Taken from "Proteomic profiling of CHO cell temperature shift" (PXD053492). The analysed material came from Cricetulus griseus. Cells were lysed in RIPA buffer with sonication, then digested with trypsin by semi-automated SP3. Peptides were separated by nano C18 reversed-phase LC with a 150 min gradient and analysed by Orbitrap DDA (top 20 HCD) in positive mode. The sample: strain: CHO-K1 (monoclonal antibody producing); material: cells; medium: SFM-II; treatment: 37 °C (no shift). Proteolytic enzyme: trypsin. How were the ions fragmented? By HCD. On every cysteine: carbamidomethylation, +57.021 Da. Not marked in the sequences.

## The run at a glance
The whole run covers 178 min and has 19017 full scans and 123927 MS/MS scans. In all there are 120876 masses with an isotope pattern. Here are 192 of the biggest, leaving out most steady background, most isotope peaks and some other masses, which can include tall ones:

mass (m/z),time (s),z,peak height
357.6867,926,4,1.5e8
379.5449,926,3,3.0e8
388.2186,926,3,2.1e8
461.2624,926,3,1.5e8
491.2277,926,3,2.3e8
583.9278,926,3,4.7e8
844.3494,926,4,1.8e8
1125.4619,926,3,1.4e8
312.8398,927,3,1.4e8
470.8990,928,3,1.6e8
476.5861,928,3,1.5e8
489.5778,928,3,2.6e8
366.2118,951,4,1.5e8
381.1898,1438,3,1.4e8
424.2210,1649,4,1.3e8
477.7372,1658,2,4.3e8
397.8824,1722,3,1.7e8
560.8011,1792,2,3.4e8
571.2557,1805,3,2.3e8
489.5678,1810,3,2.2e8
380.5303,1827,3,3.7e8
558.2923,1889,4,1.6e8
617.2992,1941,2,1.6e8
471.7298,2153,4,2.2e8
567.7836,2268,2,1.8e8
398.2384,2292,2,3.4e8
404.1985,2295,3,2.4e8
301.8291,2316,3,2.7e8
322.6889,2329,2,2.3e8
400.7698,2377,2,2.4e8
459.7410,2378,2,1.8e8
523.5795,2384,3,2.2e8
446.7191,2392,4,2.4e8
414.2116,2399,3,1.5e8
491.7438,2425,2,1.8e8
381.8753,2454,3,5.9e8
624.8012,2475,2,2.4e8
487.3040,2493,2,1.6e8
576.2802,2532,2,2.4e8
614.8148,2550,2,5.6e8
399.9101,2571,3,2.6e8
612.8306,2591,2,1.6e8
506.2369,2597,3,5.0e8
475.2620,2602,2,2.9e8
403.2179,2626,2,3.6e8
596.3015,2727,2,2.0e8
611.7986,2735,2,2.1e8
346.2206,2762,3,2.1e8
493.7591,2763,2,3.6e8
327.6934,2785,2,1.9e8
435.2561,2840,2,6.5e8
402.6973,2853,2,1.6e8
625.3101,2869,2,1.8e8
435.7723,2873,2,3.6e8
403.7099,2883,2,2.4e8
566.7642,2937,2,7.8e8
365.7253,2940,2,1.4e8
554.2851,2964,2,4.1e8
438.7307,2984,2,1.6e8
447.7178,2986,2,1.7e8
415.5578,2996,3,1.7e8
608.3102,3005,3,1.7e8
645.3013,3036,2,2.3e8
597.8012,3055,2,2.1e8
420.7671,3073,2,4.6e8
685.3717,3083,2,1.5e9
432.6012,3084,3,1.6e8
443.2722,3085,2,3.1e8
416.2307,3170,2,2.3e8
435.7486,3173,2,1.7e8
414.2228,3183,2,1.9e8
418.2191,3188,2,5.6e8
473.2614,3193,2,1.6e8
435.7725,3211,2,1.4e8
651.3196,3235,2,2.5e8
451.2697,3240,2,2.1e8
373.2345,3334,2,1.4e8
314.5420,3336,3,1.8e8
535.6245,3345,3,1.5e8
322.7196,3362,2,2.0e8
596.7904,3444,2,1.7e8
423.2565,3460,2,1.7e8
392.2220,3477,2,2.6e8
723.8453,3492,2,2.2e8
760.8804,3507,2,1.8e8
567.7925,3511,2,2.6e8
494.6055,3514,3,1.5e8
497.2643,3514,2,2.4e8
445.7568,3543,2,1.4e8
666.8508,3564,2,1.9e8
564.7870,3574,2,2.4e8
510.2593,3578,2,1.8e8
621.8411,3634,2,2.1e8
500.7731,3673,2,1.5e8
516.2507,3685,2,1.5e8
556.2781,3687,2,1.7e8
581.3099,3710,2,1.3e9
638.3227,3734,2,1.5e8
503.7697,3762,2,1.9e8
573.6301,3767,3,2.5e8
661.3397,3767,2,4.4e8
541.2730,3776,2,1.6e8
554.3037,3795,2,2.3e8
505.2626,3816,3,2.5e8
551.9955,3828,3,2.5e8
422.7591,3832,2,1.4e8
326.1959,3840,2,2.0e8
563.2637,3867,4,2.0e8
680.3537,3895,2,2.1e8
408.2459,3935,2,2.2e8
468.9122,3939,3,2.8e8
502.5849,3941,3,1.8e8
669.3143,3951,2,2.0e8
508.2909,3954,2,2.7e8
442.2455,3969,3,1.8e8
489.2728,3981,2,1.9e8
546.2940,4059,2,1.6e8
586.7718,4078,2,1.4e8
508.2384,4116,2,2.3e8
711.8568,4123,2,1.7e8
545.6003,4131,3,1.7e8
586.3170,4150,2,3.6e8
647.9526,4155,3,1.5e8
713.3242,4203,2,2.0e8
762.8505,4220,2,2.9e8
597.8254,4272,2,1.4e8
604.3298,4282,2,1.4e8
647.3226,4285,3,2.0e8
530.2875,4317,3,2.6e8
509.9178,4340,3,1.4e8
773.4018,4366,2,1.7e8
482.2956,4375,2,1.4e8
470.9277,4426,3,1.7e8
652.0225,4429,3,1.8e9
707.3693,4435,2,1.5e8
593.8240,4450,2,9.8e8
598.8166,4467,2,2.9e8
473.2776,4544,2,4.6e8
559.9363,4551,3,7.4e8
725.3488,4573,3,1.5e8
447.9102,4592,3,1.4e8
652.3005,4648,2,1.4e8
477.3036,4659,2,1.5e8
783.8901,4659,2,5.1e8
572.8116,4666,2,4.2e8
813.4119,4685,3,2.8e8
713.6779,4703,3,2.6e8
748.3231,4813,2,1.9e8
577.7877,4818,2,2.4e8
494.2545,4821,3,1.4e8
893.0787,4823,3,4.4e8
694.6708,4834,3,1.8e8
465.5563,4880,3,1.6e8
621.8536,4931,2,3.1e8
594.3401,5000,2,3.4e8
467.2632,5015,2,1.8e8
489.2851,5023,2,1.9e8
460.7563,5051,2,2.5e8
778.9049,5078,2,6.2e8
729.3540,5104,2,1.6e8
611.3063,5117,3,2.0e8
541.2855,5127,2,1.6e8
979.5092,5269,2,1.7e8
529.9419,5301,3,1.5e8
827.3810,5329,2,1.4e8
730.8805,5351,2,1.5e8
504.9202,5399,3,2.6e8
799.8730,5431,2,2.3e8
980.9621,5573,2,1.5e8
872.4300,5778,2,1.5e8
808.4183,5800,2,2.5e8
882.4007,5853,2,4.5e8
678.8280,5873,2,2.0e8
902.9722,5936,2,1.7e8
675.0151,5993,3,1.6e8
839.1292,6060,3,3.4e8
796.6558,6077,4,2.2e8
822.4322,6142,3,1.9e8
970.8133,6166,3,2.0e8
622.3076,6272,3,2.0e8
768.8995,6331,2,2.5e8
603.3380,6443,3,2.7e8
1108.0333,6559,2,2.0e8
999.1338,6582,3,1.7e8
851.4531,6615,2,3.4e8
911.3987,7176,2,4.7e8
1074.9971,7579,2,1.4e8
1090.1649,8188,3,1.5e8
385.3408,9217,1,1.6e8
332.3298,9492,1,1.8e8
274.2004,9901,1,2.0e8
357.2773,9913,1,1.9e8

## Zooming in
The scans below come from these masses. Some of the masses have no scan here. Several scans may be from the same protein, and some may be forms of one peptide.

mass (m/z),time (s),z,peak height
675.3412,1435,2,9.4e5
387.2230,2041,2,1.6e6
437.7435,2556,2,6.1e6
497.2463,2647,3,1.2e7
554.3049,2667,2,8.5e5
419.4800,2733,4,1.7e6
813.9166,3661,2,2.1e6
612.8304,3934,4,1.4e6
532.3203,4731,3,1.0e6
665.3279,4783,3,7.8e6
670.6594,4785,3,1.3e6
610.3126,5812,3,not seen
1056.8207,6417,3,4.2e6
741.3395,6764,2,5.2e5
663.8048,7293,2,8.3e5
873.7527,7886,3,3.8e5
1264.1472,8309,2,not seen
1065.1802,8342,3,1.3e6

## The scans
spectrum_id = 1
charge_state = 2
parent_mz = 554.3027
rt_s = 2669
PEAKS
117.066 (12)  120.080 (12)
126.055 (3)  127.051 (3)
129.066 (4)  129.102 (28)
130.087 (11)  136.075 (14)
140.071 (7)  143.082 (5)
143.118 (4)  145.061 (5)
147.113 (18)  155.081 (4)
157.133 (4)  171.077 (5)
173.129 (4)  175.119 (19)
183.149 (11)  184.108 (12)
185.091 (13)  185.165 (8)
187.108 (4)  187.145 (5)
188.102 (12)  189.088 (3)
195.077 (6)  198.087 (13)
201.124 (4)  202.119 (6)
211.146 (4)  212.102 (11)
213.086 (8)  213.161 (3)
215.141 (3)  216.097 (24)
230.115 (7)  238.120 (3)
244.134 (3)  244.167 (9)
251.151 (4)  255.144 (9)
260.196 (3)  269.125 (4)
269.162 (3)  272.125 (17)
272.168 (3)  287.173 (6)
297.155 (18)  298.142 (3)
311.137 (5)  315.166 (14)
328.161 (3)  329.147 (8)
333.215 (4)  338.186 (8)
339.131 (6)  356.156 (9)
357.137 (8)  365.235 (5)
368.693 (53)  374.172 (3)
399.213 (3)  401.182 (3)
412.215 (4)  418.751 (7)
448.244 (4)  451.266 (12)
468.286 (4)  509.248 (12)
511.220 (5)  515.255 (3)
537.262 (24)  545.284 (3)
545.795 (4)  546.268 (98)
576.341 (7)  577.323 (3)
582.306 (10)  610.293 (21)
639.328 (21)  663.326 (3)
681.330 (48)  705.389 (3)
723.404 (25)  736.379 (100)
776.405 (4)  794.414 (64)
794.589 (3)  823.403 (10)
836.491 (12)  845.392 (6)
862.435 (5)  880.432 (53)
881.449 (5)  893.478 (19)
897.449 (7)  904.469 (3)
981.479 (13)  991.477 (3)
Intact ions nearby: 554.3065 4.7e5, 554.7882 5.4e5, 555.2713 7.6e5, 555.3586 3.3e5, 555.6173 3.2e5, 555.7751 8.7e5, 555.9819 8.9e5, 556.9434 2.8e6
Identified fragments: 147.113 [y1]; 333.215 [y3]; 448.244 [y4]; 576.341 [y5]; 723.404 [y6]; 836.491 [y7]; 418.751 [y7++]; 468.286 [y8++]; 272.125 [b3]; 862.435 [b8]; 129.102 [y1-H2O]; 130.087 [y1-NH3]; 705.389 [y6-H2O]; 845.392 [b8-NH3]; 145.061 [a2]; 244.134 [a3]; 545.795 [parent-NH3++]; 120.080 [F immonium]
Potential peptides: {"GDVIFKDSVK": "90%"}
From: Small ribosomal subunit protein mS25 (I79_000331, G3GS24)
Likely interfering peptide: QTGSPGMIYR (2+), giving 175.119 [y1]; 230.115 [b2]; 338.186 [y2]; 374.172 [b4]; 451.266 [y3]; 582.306 [y4]; 639.328 [y5]

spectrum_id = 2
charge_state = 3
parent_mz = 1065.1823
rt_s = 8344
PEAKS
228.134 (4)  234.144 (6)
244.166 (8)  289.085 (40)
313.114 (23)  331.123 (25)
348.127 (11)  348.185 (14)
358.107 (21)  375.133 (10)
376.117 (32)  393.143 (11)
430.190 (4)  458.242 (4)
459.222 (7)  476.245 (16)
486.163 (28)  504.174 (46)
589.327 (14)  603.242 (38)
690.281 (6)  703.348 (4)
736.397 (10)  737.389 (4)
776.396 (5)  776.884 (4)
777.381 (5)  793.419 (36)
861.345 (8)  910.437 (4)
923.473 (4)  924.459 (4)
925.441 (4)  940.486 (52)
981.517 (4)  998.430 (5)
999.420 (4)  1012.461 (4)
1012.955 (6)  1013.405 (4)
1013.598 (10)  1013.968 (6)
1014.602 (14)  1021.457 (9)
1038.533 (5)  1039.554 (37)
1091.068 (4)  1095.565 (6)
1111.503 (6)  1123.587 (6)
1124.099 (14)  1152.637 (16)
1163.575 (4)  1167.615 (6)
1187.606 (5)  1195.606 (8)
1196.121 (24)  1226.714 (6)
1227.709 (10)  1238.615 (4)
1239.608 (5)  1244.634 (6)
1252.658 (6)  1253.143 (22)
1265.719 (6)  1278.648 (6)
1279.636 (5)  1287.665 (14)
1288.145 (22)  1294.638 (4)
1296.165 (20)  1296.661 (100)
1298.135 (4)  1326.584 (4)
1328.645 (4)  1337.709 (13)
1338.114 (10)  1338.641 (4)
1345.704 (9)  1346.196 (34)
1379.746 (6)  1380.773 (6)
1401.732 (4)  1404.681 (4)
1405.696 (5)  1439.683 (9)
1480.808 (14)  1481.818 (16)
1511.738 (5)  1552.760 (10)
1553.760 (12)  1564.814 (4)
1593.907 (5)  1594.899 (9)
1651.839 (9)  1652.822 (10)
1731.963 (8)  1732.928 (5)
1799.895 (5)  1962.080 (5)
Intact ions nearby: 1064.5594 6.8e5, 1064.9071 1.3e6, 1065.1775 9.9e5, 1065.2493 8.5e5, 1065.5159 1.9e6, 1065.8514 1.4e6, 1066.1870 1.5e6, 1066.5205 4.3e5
Identified fragments: 234.144 [y2]; 348.185 [y3]; 476.245 [y4]; 589.327 [y5]; 736.397 [y6]; 793.419 [y7]; 940.486 [y8]; 1039.554 [y9]; 1152.637 [y10]; 1265.719 [y11]; 1379.746 [y12]; 1480.808 [y13]; 1593.907 [y14]; 1038.533 [y18++]; 1123.587 [y20++]; 1195.606 [y22++]; 1296.165 [y24++]; 1345.704 [y25++]; 289.085 [b2]; 376.117 [b3]; 504.174 [b4]; 603.242 [b5]; 690.281 [b6]; 861.345 [b8]; 1021.457 [b19++]; 458.242 [y4-H2O]; 459.222 [y4-NH3]; 776.396 [y7-NH3]; 358.107 [b3-H2O]; 486.163 [b4-H2O]; 1012.461 [b19-H2O++]; 1012.955 [b19-NH3++]; 228.134 [internal QV]; 313.114 [internal DSQ-H2O]; 331.123 [internal DSQ]; 430.190 [internal DSQV]; 1481.818 [y13 isotope]; 1594.899 [y14 isotope]
Potential peptides: {"(ac)-MDSQVSNGSGLDTEHITNLLVFGFLQNSK": "99%"}
From: BH3-interacting domain death agonist (Bid, G3HQ86)

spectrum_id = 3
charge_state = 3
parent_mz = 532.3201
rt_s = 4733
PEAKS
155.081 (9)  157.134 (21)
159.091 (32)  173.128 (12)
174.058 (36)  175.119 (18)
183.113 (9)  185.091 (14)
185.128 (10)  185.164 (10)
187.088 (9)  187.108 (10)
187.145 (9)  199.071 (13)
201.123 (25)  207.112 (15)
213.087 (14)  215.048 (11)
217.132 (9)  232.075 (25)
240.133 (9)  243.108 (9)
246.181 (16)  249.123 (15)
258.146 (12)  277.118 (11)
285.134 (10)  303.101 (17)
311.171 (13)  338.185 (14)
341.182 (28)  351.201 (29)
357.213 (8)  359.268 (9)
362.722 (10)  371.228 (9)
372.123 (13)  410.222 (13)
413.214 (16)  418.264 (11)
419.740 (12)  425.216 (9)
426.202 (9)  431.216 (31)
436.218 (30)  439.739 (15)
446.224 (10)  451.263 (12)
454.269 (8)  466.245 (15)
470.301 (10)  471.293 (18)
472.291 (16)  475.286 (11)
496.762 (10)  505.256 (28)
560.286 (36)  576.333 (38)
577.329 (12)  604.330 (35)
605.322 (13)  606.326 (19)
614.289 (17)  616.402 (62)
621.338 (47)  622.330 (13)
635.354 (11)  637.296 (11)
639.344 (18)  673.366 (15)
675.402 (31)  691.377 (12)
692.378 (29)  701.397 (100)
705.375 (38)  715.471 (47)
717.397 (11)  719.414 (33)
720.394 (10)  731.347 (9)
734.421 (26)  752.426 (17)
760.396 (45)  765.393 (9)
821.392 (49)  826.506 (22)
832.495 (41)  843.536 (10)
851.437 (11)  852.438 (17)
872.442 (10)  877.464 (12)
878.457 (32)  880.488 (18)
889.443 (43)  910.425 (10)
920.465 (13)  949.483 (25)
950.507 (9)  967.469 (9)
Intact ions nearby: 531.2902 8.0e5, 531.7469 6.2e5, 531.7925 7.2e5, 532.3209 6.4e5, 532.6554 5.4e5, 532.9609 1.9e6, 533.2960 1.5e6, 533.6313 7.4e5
Identified fragments: 246.181 [y2]; 359.268 [y3]; 616.402 [y6]; 715.471 [y7]; 843.536 [y8]; 201.123 [b2]; 338.185 [b3]; 451.263 [b4]; 639.344 [b6]; 752.426 [b7]; 880.488 [b8]; 675.402 [b13++]; 826.506 [y8-NH3]; 470.301 [y9-NH3++]; 183.113 [b2-H2O]; 217.132 [b4-H2O++]; 621.338 [b6-H2O]; 311.171 [b6-H2O++]; 734.421 [b7-H2O]; 173.128 [a2]; 240.133 [internal GSL-H2O]; 258.146 [internal GSL]; 357.213 [internal VGSL]; 371.228 [internal GSLI]
Potential peptides: {"VTHLSTLQVGSLIVK": "99%"}
From: Hydroxyacylglutathione hydrolase, mitochondrial (Hagh, A0A8C2QHV2)
Likely interfering peptide: FRGPFTDVVTTNLK (3+), giving 475.286 [y4]; 576.333 [y5]; 605.322 [b5]; 821.392 [b7]; 920.465 [b8]

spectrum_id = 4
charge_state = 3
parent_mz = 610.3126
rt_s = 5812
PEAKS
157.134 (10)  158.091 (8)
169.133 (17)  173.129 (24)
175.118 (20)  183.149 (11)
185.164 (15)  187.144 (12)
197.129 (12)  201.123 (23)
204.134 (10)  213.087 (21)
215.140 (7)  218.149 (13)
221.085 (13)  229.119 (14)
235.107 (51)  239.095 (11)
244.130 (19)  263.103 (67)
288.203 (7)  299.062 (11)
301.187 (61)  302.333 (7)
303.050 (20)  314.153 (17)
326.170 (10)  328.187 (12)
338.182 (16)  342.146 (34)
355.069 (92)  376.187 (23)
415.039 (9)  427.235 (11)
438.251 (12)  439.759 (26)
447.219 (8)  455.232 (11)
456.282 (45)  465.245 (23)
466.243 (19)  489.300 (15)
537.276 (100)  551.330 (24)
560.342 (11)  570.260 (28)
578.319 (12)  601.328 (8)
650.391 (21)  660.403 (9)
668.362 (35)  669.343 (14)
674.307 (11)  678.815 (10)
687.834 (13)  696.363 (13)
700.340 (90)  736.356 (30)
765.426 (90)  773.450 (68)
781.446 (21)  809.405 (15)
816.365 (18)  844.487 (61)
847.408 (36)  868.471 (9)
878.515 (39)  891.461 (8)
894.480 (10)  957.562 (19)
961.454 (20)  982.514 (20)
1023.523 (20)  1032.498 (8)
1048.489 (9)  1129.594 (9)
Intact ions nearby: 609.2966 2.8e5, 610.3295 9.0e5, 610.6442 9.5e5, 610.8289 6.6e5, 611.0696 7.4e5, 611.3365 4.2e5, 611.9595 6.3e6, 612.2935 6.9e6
Identified fragments: 175.118 [y1]; 338.182 [y2]; 466.243 [y3]; 537.276 [y4]; 700.340 [y5]; 847.408 [y6]; 961.454 [y7]; 1048.489 [y8]; 244.130 [b2]; 456.282 [b4]; 668.362 [b6]; 781.446 [b7]; 868.471 [b8]; 982.514 [b9]; 1129.594 [b10]; 158.091 [y1-NH3]; 678.815 [y11-NH3++]; 326.170 [b6-NH3++]; 328.187 [internal DLV]
Potential peptides: {"KDLVPDLSNFYAQYR": "99%"}
From: Succinate dehydrogenase [ubiquinone] iron-sulfur subunit, mitochondrial (Sdhb, A0A3L7I8S0)

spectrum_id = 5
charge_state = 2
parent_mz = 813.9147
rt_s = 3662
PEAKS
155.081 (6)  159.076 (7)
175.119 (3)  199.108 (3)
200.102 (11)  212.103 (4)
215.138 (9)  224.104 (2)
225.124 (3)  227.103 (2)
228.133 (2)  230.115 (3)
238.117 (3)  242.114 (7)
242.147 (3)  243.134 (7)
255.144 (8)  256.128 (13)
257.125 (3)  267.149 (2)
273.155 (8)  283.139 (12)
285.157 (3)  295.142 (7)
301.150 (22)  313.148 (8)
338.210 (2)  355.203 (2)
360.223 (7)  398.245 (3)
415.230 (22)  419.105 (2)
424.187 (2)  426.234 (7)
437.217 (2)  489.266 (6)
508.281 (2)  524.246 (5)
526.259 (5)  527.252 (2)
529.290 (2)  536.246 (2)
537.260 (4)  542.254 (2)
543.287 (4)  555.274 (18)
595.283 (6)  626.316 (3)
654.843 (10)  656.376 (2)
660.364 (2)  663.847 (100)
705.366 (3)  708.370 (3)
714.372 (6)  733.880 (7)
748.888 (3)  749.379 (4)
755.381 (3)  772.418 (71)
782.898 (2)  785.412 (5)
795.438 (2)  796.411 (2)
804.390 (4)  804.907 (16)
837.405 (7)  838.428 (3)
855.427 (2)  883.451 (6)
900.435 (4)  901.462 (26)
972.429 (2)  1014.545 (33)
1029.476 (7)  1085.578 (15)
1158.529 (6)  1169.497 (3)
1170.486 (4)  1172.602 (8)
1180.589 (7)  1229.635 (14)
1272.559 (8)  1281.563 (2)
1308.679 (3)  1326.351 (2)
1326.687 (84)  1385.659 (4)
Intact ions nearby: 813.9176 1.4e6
Identified fragments: 360.223 [y3]; 489.266 [y4]; 772.418 [y7]; 901.462 [y8]; 1014.545 [y9]; 1085.578 [y10]; 1229.635 [y12]; 1326.687 [y13]; 663.847 [y13++]; 714.372 [y14++]; 200.102 [b3]; 301.150 [b4]; 542.254 [b7]; 855.427 [b10]; 883.451 [y8-H2O]; 1308.679 [y13-H2O]; 654.843 [y13-H2O++]; 705.366 [y14-H2O++]; 733.880 [y15-H2O++]; 283.139 [b4-H2O]; 437.217 [b6-H2O]; 524.246 [b7-H2O]; 595.283 [b8-H2O]; 708.370 [b9-H2O]; 837.405 [b10-H2O]; 273.155 [a4]; 804.907 [parent-H2O++]; 155.081 [internal PG]; 159.076 [internal GT]; 199.108 [internal TP]; 212.103 [internal AGT-H2O]; 215.138 [internal LE-CO]; 224.104 [internal PGS-H2O]; 225.124 [internal LE-H2O]; 227.103 [internal EP]; 230.115 [internal AGT]; 238.117 [internal GTP-H2O]; 242.114 [internal PGS]; 243.134 [internal LE]; 256.128 [internal GTP]; 313.148 [internal GTPG]; 426.234 [internal PGSAL]; 555.274 [internal PGSALE]; 626.316 [internal PSVENV]
Potential peptides: {"AAGTPGSALEPSVENVK": "99%"}
From: Protein phosphatase 1B (Ppm1b, G3GV48)

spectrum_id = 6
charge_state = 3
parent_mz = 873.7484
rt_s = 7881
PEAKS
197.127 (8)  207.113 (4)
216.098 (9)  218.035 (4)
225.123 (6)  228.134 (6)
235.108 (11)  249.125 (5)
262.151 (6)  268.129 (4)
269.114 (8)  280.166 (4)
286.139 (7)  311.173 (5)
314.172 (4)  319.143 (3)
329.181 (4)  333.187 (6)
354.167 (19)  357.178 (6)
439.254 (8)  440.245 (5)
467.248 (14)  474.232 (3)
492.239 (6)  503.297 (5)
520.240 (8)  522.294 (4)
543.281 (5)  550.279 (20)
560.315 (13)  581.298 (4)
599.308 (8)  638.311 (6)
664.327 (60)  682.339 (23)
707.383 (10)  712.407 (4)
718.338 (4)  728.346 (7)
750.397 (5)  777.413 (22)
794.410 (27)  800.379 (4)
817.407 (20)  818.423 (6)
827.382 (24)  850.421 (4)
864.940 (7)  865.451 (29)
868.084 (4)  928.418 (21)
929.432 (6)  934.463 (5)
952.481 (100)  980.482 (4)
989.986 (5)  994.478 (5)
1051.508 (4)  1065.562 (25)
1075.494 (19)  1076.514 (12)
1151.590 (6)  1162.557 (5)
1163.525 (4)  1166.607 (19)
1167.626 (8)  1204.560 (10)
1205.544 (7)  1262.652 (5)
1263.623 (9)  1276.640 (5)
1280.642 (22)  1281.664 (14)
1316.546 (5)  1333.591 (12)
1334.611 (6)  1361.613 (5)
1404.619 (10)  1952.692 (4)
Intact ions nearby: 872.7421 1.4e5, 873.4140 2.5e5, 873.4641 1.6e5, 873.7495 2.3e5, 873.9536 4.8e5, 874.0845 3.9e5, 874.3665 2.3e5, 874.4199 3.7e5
Identified fragments: 550.279 [y4]; 664.327 [y5]; 827.382 [y6]; 928.418 [y7]; 1075.494 [y8]; 1204.560 [y9]; 1333.591 [y10]; 1404.619 [y11]; 235.108 [b2]; 520.240 [b5]; 718.338 [b7]; 817.407 [b8]; 1316.546 [y10-NH3]; 207.113 [a2]; 868.084 [parent-NH3+++]; 228.134 [internal AVG]; 268.129 [internal VGE-H2O]; 286.139 [internal VGE]; 314.172 [internal LAE]; 357.178 [internal AVGE]
Potential peptides: {"YAVGEPTVPSTLAEEFTYNPFMR": "99%"}
From: Hydroxyacylglutathione hydrolase, mitochondrial (Hagh, A0A8C2QHV2)

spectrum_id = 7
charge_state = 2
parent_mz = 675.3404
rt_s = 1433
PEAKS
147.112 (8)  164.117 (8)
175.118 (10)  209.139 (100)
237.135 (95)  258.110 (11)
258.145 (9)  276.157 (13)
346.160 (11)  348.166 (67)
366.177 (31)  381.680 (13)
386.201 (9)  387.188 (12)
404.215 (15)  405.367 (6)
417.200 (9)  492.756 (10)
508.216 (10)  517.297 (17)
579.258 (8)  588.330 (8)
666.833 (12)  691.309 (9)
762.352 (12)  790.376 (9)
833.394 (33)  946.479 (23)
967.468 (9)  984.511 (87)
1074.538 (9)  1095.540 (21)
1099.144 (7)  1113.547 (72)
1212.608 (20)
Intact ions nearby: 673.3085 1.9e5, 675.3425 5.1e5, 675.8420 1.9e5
Identified fragments: 147.112 [y1]; 276.157 [y2]; 404.215 [y3]; 517.297 [y4]; 588.330 [y5]; 984.511 [y9]; 492.756 [y9++]; 1113.547 [y10]; 1212.608 [y11]; 237.135 [b2]; 366.177 [b3]; 691.309 [b6]; 346.160 [b6++]; 762.352 [b7]; 381.680 [b7++]; 833.394 [b8]; 417.200 [b8++]; 946.479 [b9]; 1074.538 [b10]; 258.145 [y2-H2O]; 386.201 [y3-H2O]; 387.188 [y3-NH3]; 967.468 [y9-NH3]; 1095.540 [y10-H2O]; 348.166 [b3-H2O]; 209.139 [a2]; 666.833 [parent-NH3++]; 258.110 [internal QE]
Potential peptides: {"HVEPNNAAIQEK": "99%"}
From: Hydroxyacylglutathione hydrolase, mitochondrial (Hagh, A0A8C2QHV2)

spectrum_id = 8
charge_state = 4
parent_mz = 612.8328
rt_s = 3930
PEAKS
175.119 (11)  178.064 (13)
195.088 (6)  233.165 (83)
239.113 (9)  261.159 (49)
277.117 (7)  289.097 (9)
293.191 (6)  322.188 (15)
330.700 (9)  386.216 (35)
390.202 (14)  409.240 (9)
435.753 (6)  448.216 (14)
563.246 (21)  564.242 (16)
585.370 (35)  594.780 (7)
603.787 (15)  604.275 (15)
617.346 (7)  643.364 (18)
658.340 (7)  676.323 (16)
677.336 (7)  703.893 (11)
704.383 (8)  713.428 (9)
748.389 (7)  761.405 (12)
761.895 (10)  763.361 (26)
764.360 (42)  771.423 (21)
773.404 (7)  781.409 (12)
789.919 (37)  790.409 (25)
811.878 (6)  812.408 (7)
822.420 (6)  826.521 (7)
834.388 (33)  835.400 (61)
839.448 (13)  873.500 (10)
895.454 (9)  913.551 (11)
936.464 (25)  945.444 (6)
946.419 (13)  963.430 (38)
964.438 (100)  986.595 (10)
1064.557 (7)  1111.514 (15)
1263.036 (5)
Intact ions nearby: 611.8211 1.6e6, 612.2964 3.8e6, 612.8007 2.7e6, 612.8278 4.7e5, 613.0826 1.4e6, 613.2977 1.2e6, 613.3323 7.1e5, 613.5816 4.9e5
Identified fragments: 175.119 [y1]; 585.370 [y5]; 293.191 [y5++]; 713.428 [y6]; 826.521 [y7]; 913.551 [y8]; 703.893 [y12++]; 761.405 [y13++]; 789.919 [y14++]; 839.448 [y15++]; 322.188 [b3]; 643.364 [b6]; 771.423 [b7]; 386.216 [b7++]; 435.753 [b8++]; 781.409 [y14-NH3++]
Potential peptides: {"IAHHLAQVGDELNHSIQPTLVR": "99%"}
From: BH3-interacting domain death agonist (Bid, G3HQ86)
Likely interfering peptide: LFEASIDTGDR (2+), giving 261.159 [b2]; 390.202 [b3]; 448.216 [y4]; 563.246 [y5]; 676.323 [y6]; 763.361 [y7]

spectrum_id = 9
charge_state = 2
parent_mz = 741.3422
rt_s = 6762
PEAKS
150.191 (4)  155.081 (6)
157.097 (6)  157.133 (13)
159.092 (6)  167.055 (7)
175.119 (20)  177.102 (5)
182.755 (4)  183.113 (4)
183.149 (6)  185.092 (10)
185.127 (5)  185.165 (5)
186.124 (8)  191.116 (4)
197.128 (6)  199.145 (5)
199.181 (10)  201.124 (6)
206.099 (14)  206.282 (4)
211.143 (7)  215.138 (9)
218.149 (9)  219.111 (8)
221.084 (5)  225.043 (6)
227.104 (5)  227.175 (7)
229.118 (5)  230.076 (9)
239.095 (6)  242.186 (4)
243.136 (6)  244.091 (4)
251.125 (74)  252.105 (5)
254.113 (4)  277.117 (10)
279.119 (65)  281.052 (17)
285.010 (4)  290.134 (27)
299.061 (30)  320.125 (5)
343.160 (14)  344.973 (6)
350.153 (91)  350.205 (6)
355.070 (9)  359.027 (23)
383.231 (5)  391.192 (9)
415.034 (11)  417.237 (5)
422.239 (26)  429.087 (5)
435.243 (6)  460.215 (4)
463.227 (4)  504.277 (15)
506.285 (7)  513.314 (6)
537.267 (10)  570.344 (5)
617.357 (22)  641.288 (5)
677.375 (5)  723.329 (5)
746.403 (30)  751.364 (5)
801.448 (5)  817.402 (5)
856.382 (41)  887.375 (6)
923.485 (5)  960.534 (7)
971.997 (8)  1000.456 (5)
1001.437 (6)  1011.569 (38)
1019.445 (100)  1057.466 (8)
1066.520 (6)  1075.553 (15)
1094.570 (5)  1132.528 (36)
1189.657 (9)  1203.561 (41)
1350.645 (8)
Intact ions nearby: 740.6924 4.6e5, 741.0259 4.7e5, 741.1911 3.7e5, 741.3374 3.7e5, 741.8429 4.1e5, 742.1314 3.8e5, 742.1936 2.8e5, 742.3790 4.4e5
Identified fragments: 218.149 [y2]; 422.239 [y4]; 537.267 [y5]; 856.382 [y8]; 1019.445 [y9]; 1132.528 [y10]; 1203.561 [y11]; 1350.645 [y12]; 279.119 [b2]; 350.153 [b3]; 201.124 [y2-NH3]; 1001.437 [y9-H2O]; 157.133 [internal AI-CO]; 185.127 [internal AI]; 191.116 [internal FA-CO]; 219.111 [internal FA]; 320.125 [internal DGF]
Potential peptides: {"MFAIYDGFDGFAK": "99%"}
From: ATP-dependent 6-phosphofructokinase (Pfkp, G3GR86)
Likely interfering peptide: DYFEEYGKIDTIEIITDR (3+), giving 175.119 [y1]; 391.192 [y3]; 504.277 [y4]; 617.357 [y5]; 746.403 [y6]; 960.534 [y8]

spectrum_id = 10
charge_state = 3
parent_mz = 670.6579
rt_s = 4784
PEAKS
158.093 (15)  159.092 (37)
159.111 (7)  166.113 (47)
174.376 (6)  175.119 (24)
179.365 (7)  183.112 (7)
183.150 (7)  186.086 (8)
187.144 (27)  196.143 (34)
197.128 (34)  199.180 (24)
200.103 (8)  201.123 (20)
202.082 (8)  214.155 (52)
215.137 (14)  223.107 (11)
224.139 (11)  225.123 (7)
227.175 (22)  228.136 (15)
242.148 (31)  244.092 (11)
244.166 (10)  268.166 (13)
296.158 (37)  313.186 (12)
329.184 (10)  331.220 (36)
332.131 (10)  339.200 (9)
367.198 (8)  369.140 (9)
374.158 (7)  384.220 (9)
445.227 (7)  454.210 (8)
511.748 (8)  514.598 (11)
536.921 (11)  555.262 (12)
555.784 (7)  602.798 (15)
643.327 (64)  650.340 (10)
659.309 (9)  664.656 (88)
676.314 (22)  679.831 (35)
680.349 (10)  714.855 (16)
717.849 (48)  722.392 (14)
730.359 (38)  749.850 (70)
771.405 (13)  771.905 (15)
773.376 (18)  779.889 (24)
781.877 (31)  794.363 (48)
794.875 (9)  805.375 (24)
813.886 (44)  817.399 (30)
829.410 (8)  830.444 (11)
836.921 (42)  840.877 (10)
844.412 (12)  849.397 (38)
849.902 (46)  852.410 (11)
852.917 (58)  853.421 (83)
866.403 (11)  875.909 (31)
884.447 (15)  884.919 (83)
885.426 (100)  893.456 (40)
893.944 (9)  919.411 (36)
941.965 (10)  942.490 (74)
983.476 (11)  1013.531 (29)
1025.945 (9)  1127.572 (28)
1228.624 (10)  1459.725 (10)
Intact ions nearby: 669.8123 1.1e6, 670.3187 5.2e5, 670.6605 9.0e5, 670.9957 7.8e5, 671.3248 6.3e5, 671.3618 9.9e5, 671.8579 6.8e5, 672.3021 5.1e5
Identified fragments: 175.119 [y1]; 331.220 [y2]; 166.113 [y2++]; 602.798 [y10++]; 676.314 [y11++]; 749.850 [y12++]; 813.886 [y13++]; 849.397 [y14++]; 884.919 [y15++]; 242.148 [b2]; 313.186 [b3]; 384.220 [b4]; 158.093 [y1-NH3]; 717.849 [y12-CH4SO++]; 781.877 [y13-CH4SO++]; 805.375 [y13-NH3++]; 817.399 [y14-CH4SO++]; 840.877 [y14-NH3++]; 852.917 [y15-CH4SO++]; 875.909 [y15-H2O++]; 224.139 [b2-H2O]; 225.123 [b2-NH3]; 296.158 [b3-NH3]; 367.198 [b4-NH3]; 214.155 [a2]; 664.656 [parent-H2O+++]; 849.902 [y14++ isotope]; 853.421 [y15-CH4SO++ isotope]; 885.426 [y15++ isotope]
Potential peptides: {"QLAAQFM(ox)NVSLSEEDRR": "99%"}
From: BH3-interacting domain death agonist (Bid, G3HQ86)

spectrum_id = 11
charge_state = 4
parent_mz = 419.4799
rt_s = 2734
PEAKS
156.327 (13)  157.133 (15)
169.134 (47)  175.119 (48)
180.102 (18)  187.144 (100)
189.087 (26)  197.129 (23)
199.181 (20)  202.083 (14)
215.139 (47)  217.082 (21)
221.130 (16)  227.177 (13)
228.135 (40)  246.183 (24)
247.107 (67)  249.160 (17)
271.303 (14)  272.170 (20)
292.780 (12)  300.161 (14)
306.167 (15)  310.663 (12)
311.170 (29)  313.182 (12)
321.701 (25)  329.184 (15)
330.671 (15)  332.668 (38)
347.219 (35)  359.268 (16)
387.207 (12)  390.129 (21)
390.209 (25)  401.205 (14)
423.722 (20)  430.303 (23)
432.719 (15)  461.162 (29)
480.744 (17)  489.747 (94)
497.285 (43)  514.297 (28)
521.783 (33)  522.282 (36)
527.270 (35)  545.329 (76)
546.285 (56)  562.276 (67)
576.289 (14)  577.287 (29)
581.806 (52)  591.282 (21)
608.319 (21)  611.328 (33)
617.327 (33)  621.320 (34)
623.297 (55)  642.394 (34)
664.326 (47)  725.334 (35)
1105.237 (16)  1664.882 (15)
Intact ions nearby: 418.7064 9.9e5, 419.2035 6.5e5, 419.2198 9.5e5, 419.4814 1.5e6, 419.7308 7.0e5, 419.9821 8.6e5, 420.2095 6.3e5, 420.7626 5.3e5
Identified fragments: 175.119 [y1]; 390.209 [y3]; 527.270 [y4]; 664.326 [y5]; 332.668 [y5++]; 432.719 [y7++]; 489.747 [y8++]; 546.285 [y9++]; 581.806 [y10++]; 617.327 [y11++]; 228.135 [b3]; 329.184 [b4]; 423.722 [y7-H2O++]; 480.744 [y8-H2O++]; 608.319 [y11-H2O++]; 311.170 [b4-H2O]
Potential peptides: {"LGGTIAAINSIHHNTR": "99%"}
From: Glycosyltransferase 8 domain-containing protein 1 (Glt8d1, A0A9J7F1L5)

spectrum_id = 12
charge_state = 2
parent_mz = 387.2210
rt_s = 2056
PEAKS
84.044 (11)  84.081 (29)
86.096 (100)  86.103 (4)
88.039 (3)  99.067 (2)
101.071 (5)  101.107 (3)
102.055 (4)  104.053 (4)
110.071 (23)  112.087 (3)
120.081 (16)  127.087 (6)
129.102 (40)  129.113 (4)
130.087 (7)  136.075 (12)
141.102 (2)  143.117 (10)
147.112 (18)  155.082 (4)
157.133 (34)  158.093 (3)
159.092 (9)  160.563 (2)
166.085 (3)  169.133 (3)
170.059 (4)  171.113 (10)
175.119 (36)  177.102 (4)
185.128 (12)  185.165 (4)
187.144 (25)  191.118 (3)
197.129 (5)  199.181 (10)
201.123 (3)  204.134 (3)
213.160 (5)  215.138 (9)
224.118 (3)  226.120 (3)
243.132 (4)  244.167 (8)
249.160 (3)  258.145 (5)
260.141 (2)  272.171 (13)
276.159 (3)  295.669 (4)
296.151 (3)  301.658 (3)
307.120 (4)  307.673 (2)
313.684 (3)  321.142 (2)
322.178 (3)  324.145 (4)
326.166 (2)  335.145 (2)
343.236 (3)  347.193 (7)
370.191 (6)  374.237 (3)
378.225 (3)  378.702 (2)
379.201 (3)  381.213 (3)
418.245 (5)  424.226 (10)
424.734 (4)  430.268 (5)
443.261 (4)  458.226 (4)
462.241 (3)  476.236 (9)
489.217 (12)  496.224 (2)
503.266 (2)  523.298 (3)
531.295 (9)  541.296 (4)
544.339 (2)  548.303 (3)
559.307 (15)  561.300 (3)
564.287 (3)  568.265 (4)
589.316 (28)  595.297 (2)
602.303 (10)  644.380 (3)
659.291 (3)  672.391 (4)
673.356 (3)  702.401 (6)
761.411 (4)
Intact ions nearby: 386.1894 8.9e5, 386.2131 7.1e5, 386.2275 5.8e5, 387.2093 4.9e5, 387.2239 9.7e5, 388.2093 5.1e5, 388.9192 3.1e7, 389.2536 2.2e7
Identified fragments: 147.112 [y1]; 276.159 [y2]; 347.193 [y3]; 476.236 [y4]; 589.316 [y5]; 702.401 [y6]; 185.128 [b2]; 129.102 [y1-H2O]; 130.087 [y1-NH3]; 258.145 [y2-H2O]; 458.226 [y4-H2O]; 157.133 [a2]; 378.225 [parent-H2O++]; 84.044 [E-H2O immonium]; 84.081 [K-NH3 immonium]; 86.096 [L/I immonium]; 101.107 [K immonium]; 102.055 [E immonium]
Potential peptides: {"ALIEAEK": "95%"}
From: Erlin (Erlin2, G3H1G8)

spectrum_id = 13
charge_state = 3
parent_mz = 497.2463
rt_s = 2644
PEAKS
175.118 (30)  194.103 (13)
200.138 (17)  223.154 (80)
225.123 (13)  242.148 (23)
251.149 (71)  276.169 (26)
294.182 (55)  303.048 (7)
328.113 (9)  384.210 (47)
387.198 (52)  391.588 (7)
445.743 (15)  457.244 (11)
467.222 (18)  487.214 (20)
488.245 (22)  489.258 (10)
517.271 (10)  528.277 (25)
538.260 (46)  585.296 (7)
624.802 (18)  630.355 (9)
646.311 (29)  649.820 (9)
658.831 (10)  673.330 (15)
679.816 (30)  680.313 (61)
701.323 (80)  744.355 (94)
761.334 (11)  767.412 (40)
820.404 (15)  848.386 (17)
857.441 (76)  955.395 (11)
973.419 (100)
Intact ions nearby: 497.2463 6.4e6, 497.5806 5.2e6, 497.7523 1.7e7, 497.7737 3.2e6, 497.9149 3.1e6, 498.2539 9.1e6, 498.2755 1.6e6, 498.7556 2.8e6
Identified fragments: 175.118 [y1]; 387.198 [y3]; 194.103 [y3++]; 488.245 [y4]; 646.311 [y6]; 761.334 [y7]; 973.419 [y9]; 487.214 [y9++]; 624.802 [y11++]; 242.148 [b2]; 679.816 [y12-H2O++]; 680.313 [y12-NH3++]; 225.123 [b2-NH3]; 328.113 [internal PDD]
Potential peptides: {"IQFKPDDGTTPDR": "99%"}
From: Far upstream element-binding protein 1 (Fubp1, A0A9J7JCM6)
Likely interfering peptide: HLTDAYFK (2+), giving 251.149 [b2]; 294.182 [y2]; 457.244 [y3]; 467.222 [b4]; 528.277 [y4]; 538.260 [b5]; 701.323 [b6]; 744.355 [y6]; 848.386 [b7]; 857.441 [y7]

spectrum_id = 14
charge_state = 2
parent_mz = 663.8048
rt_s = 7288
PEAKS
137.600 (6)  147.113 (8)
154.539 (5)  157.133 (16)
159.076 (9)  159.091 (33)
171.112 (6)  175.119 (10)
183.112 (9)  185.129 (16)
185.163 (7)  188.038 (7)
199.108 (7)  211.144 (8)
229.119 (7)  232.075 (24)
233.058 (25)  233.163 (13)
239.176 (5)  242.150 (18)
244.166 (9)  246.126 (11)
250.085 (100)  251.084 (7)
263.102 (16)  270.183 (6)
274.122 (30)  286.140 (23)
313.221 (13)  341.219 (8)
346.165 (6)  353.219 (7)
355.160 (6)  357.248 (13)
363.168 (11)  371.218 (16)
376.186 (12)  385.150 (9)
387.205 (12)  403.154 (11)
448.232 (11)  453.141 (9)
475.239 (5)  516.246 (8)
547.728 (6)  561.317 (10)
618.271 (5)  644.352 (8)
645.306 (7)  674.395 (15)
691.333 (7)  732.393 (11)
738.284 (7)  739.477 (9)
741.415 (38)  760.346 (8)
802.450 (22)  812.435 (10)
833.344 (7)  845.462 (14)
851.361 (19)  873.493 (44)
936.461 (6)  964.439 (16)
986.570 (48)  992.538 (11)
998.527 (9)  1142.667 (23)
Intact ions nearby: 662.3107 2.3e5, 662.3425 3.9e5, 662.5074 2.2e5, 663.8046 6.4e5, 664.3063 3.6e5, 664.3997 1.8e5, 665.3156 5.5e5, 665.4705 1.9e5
Identified fragments: 250.085 [y2]; 363.168 [y3]; 229.119 [b2]; 286.140 [b3]; 691.333 [b6]; 851.361 [b7]; 964.439 [b8]; 232.075 [y2-H2O]; 833.344 [b7-H2O]
Potential peptides: {"LDGLYECILCA": "99%"}
From: Succinate dehydrogenase [ubiquinone] iron-sulfur subunit, mitochondrial (Sdhb, A0A3L7I8S0)

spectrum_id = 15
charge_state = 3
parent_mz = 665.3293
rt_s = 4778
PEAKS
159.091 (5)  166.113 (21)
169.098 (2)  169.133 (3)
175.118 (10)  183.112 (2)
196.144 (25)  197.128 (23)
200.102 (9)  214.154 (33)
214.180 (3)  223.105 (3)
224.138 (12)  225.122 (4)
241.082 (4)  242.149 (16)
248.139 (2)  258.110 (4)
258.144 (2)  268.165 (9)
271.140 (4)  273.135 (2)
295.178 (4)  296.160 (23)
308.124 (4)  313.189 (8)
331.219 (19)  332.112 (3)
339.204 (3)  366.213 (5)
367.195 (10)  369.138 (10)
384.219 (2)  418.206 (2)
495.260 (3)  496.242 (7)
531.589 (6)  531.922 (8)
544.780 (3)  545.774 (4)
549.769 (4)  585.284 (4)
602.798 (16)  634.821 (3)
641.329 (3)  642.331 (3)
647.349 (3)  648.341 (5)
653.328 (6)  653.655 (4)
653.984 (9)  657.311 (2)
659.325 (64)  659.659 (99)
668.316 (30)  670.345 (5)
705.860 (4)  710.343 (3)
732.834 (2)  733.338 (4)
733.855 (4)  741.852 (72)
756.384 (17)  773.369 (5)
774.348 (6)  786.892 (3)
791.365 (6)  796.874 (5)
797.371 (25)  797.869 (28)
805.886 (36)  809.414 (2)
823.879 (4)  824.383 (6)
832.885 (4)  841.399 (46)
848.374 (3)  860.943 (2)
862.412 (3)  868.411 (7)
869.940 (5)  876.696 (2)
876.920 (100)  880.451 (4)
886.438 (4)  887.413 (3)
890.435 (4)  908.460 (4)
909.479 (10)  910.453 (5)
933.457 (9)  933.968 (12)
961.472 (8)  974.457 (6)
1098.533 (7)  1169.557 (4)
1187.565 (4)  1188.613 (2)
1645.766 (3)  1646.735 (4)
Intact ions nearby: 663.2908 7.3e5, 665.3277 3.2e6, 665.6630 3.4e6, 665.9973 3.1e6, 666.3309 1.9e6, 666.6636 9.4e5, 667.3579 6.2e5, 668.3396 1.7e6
Relative to scan 10, this peptide measures about 15.99 Da lighter. Shared peaks include that scan's b2, b3, b4, y1, y2, y2++ and y10++. Shifted by that mass, divided by the ion's charge: scan 10's y11++ to 668.316, y12++ to 741.852, y13++ to 805.886, y14++ to 841.399, y15++ to 876.920.
Identified fragments: 175.118 [y1]; 331.219 [y2]; 166.113 [y2++]; 791.365 [y6]; 496.242 [y8++]; 545.774 [y9++]; 602.798 [y10++]; 668.316 [y11++]; 741.852 [y12++]; 805.886 [y13++]; 841.399 [y14++]; 876.920 [y15++]; 933.457 [y16++]; 242.149 [b2]; 313.189 [b3]; 384.219 [b4]; 774.348 [y6-NH3]; 974.457 [y8-NH3]; 1187.565 [y10-NH3]; 732.834 [y12-H2O++]; 733.338 [y12-NH3++]; 796.874 [y13-H2O++]; 797.371 [y13-NH3++]; 832.885 [y14-NH3++]; 868.411 [y15-NH3++]; 224.138 [b2-H2O]; 225.122 [b2-NH3]; 295.178 [b3-H2O]; 296.160 [b3-NH3]; 366.213 [b4-H2O]; 367.195 [b4-NH3]; 495.260 [b5-NH3]; 641.329 [b6-H2O]; 642.331 [b6-NH3]; 773.369 [b7-NH3]; 887.413 [b8-NH3]; 1645.766 [b15-H2O]; 1646.735 [b15-NH3]; 214.154 [a2]; 659.325 [parent-H2O+++]; 659.659 [parent-NH3+++]; 200.102 [internal AQ]; 271.140 [internal AAQ]; 418.206 [internal AAQF]; 797.869 [y13-NH3++ isotope]
Potential peptides: {"QLAAQFMNVSLSEEDRR": "99%"}
From: BH3-interacting domain death agonist (Bid, G3HQ86)

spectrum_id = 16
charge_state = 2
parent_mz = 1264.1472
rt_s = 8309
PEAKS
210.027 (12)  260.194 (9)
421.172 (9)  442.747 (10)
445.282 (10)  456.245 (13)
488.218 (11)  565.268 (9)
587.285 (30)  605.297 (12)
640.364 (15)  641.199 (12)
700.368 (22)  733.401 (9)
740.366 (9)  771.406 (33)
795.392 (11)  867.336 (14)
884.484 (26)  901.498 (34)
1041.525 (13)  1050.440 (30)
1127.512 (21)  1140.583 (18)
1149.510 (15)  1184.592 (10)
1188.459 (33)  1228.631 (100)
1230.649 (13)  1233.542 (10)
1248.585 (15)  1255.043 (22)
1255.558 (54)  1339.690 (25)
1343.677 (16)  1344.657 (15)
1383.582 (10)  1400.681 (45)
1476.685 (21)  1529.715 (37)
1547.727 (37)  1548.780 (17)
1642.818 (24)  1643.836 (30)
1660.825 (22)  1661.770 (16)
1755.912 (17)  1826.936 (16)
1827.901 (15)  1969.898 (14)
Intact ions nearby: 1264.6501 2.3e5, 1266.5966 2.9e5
Identified fragments: 733.401 [y6]; 901.498 [y8]; 1228.631 [y11]; 1343.677 [y12]; 1400.681 [y13]; 1529.715 [y14]; 1642.818 [y15]; 1755.912 [y16]; 1826.936 [y17]; 488.218 [b5]; 587.285 [b6]; 700.368 [b7]; 771.406 [b8]; 884.484 [b9]
Potential peptides: {"MGVEAVIALLEGDPETPACVVSLR isolated at M+1": "90%"}
From: ATP-dependent 6-phosphofructokinase (Pfkp, G3GR86)

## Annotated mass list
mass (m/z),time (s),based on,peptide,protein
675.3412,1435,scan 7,HVEPNNAAIQEK,Hagh
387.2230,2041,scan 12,ALIEAEK,Erlin2
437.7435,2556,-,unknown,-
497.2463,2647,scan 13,IQFKPDDGTTPDR,Fubp1
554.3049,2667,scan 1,GDVIFKDSVK,Small ribosomal subunit protein mS25 (G3GS24)
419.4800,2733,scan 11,LGGTIAAINSIHHNTR,Glt8d1
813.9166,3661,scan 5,AAGTPGSALEPSVENVK,Ppm1b
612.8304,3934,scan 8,IAHHLAQVGDELNHSIQPTLVR,Bid
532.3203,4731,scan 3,VTHLSTLQVGSLIVK,Hagh
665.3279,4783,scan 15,QLAAQFMNVSLSEEDRR,Bid
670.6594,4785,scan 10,QLAAQFM(ox)NVSLSEEDRR,Bid
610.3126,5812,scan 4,KDLVPDLSNFYAQYR,Sdhb
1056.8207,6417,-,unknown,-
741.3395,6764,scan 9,MFAIYDGFDGFAK,Pfkp
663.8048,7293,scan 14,LDGLYECILCA,Sdhb
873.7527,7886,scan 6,YAVGEPTVPSTLAEEFTYNPFMR,Hagh
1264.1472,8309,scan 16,MGVEAVIALLEGDPETPACVVSLR isolated at M+1,Pfkp
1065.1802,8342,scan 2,(ac)-MDSQVSNGSGLDTEHITNLLVFGFLQNSK,Bid

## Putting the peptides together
- Scans 2, 8, 10 and 15: 3 peptides of BH3-interacting domain death agonist (Bid, G3HQ86). These scans cover residues 1-29 and 85-123 of its 194 residues.
- Scans 3, 6 and 7: 3 peptides of Hydroxyacylglutathione hydrolase, mitochondrial (Hagh, A0A8C2QHV2). These scans cover residues 138-152, 234-245 and 253-275 of its 309 residues.
- Scans 4 and 14: 2 peptides of Succinate dehydrogenase [ubiquinone] iron-sulfur subunit, mitochondrial (Sdhb, A0A3L7I8S0). These scans cover residues 143-157 and 186-196 of its 286 residues.
- Scans 9 and 16: 2 peptides of ATP-dependent 6-phosphofructokinase (Pfkp, G3GR86). These scans cover residues 325-348 and 443-455 of its 793 residues.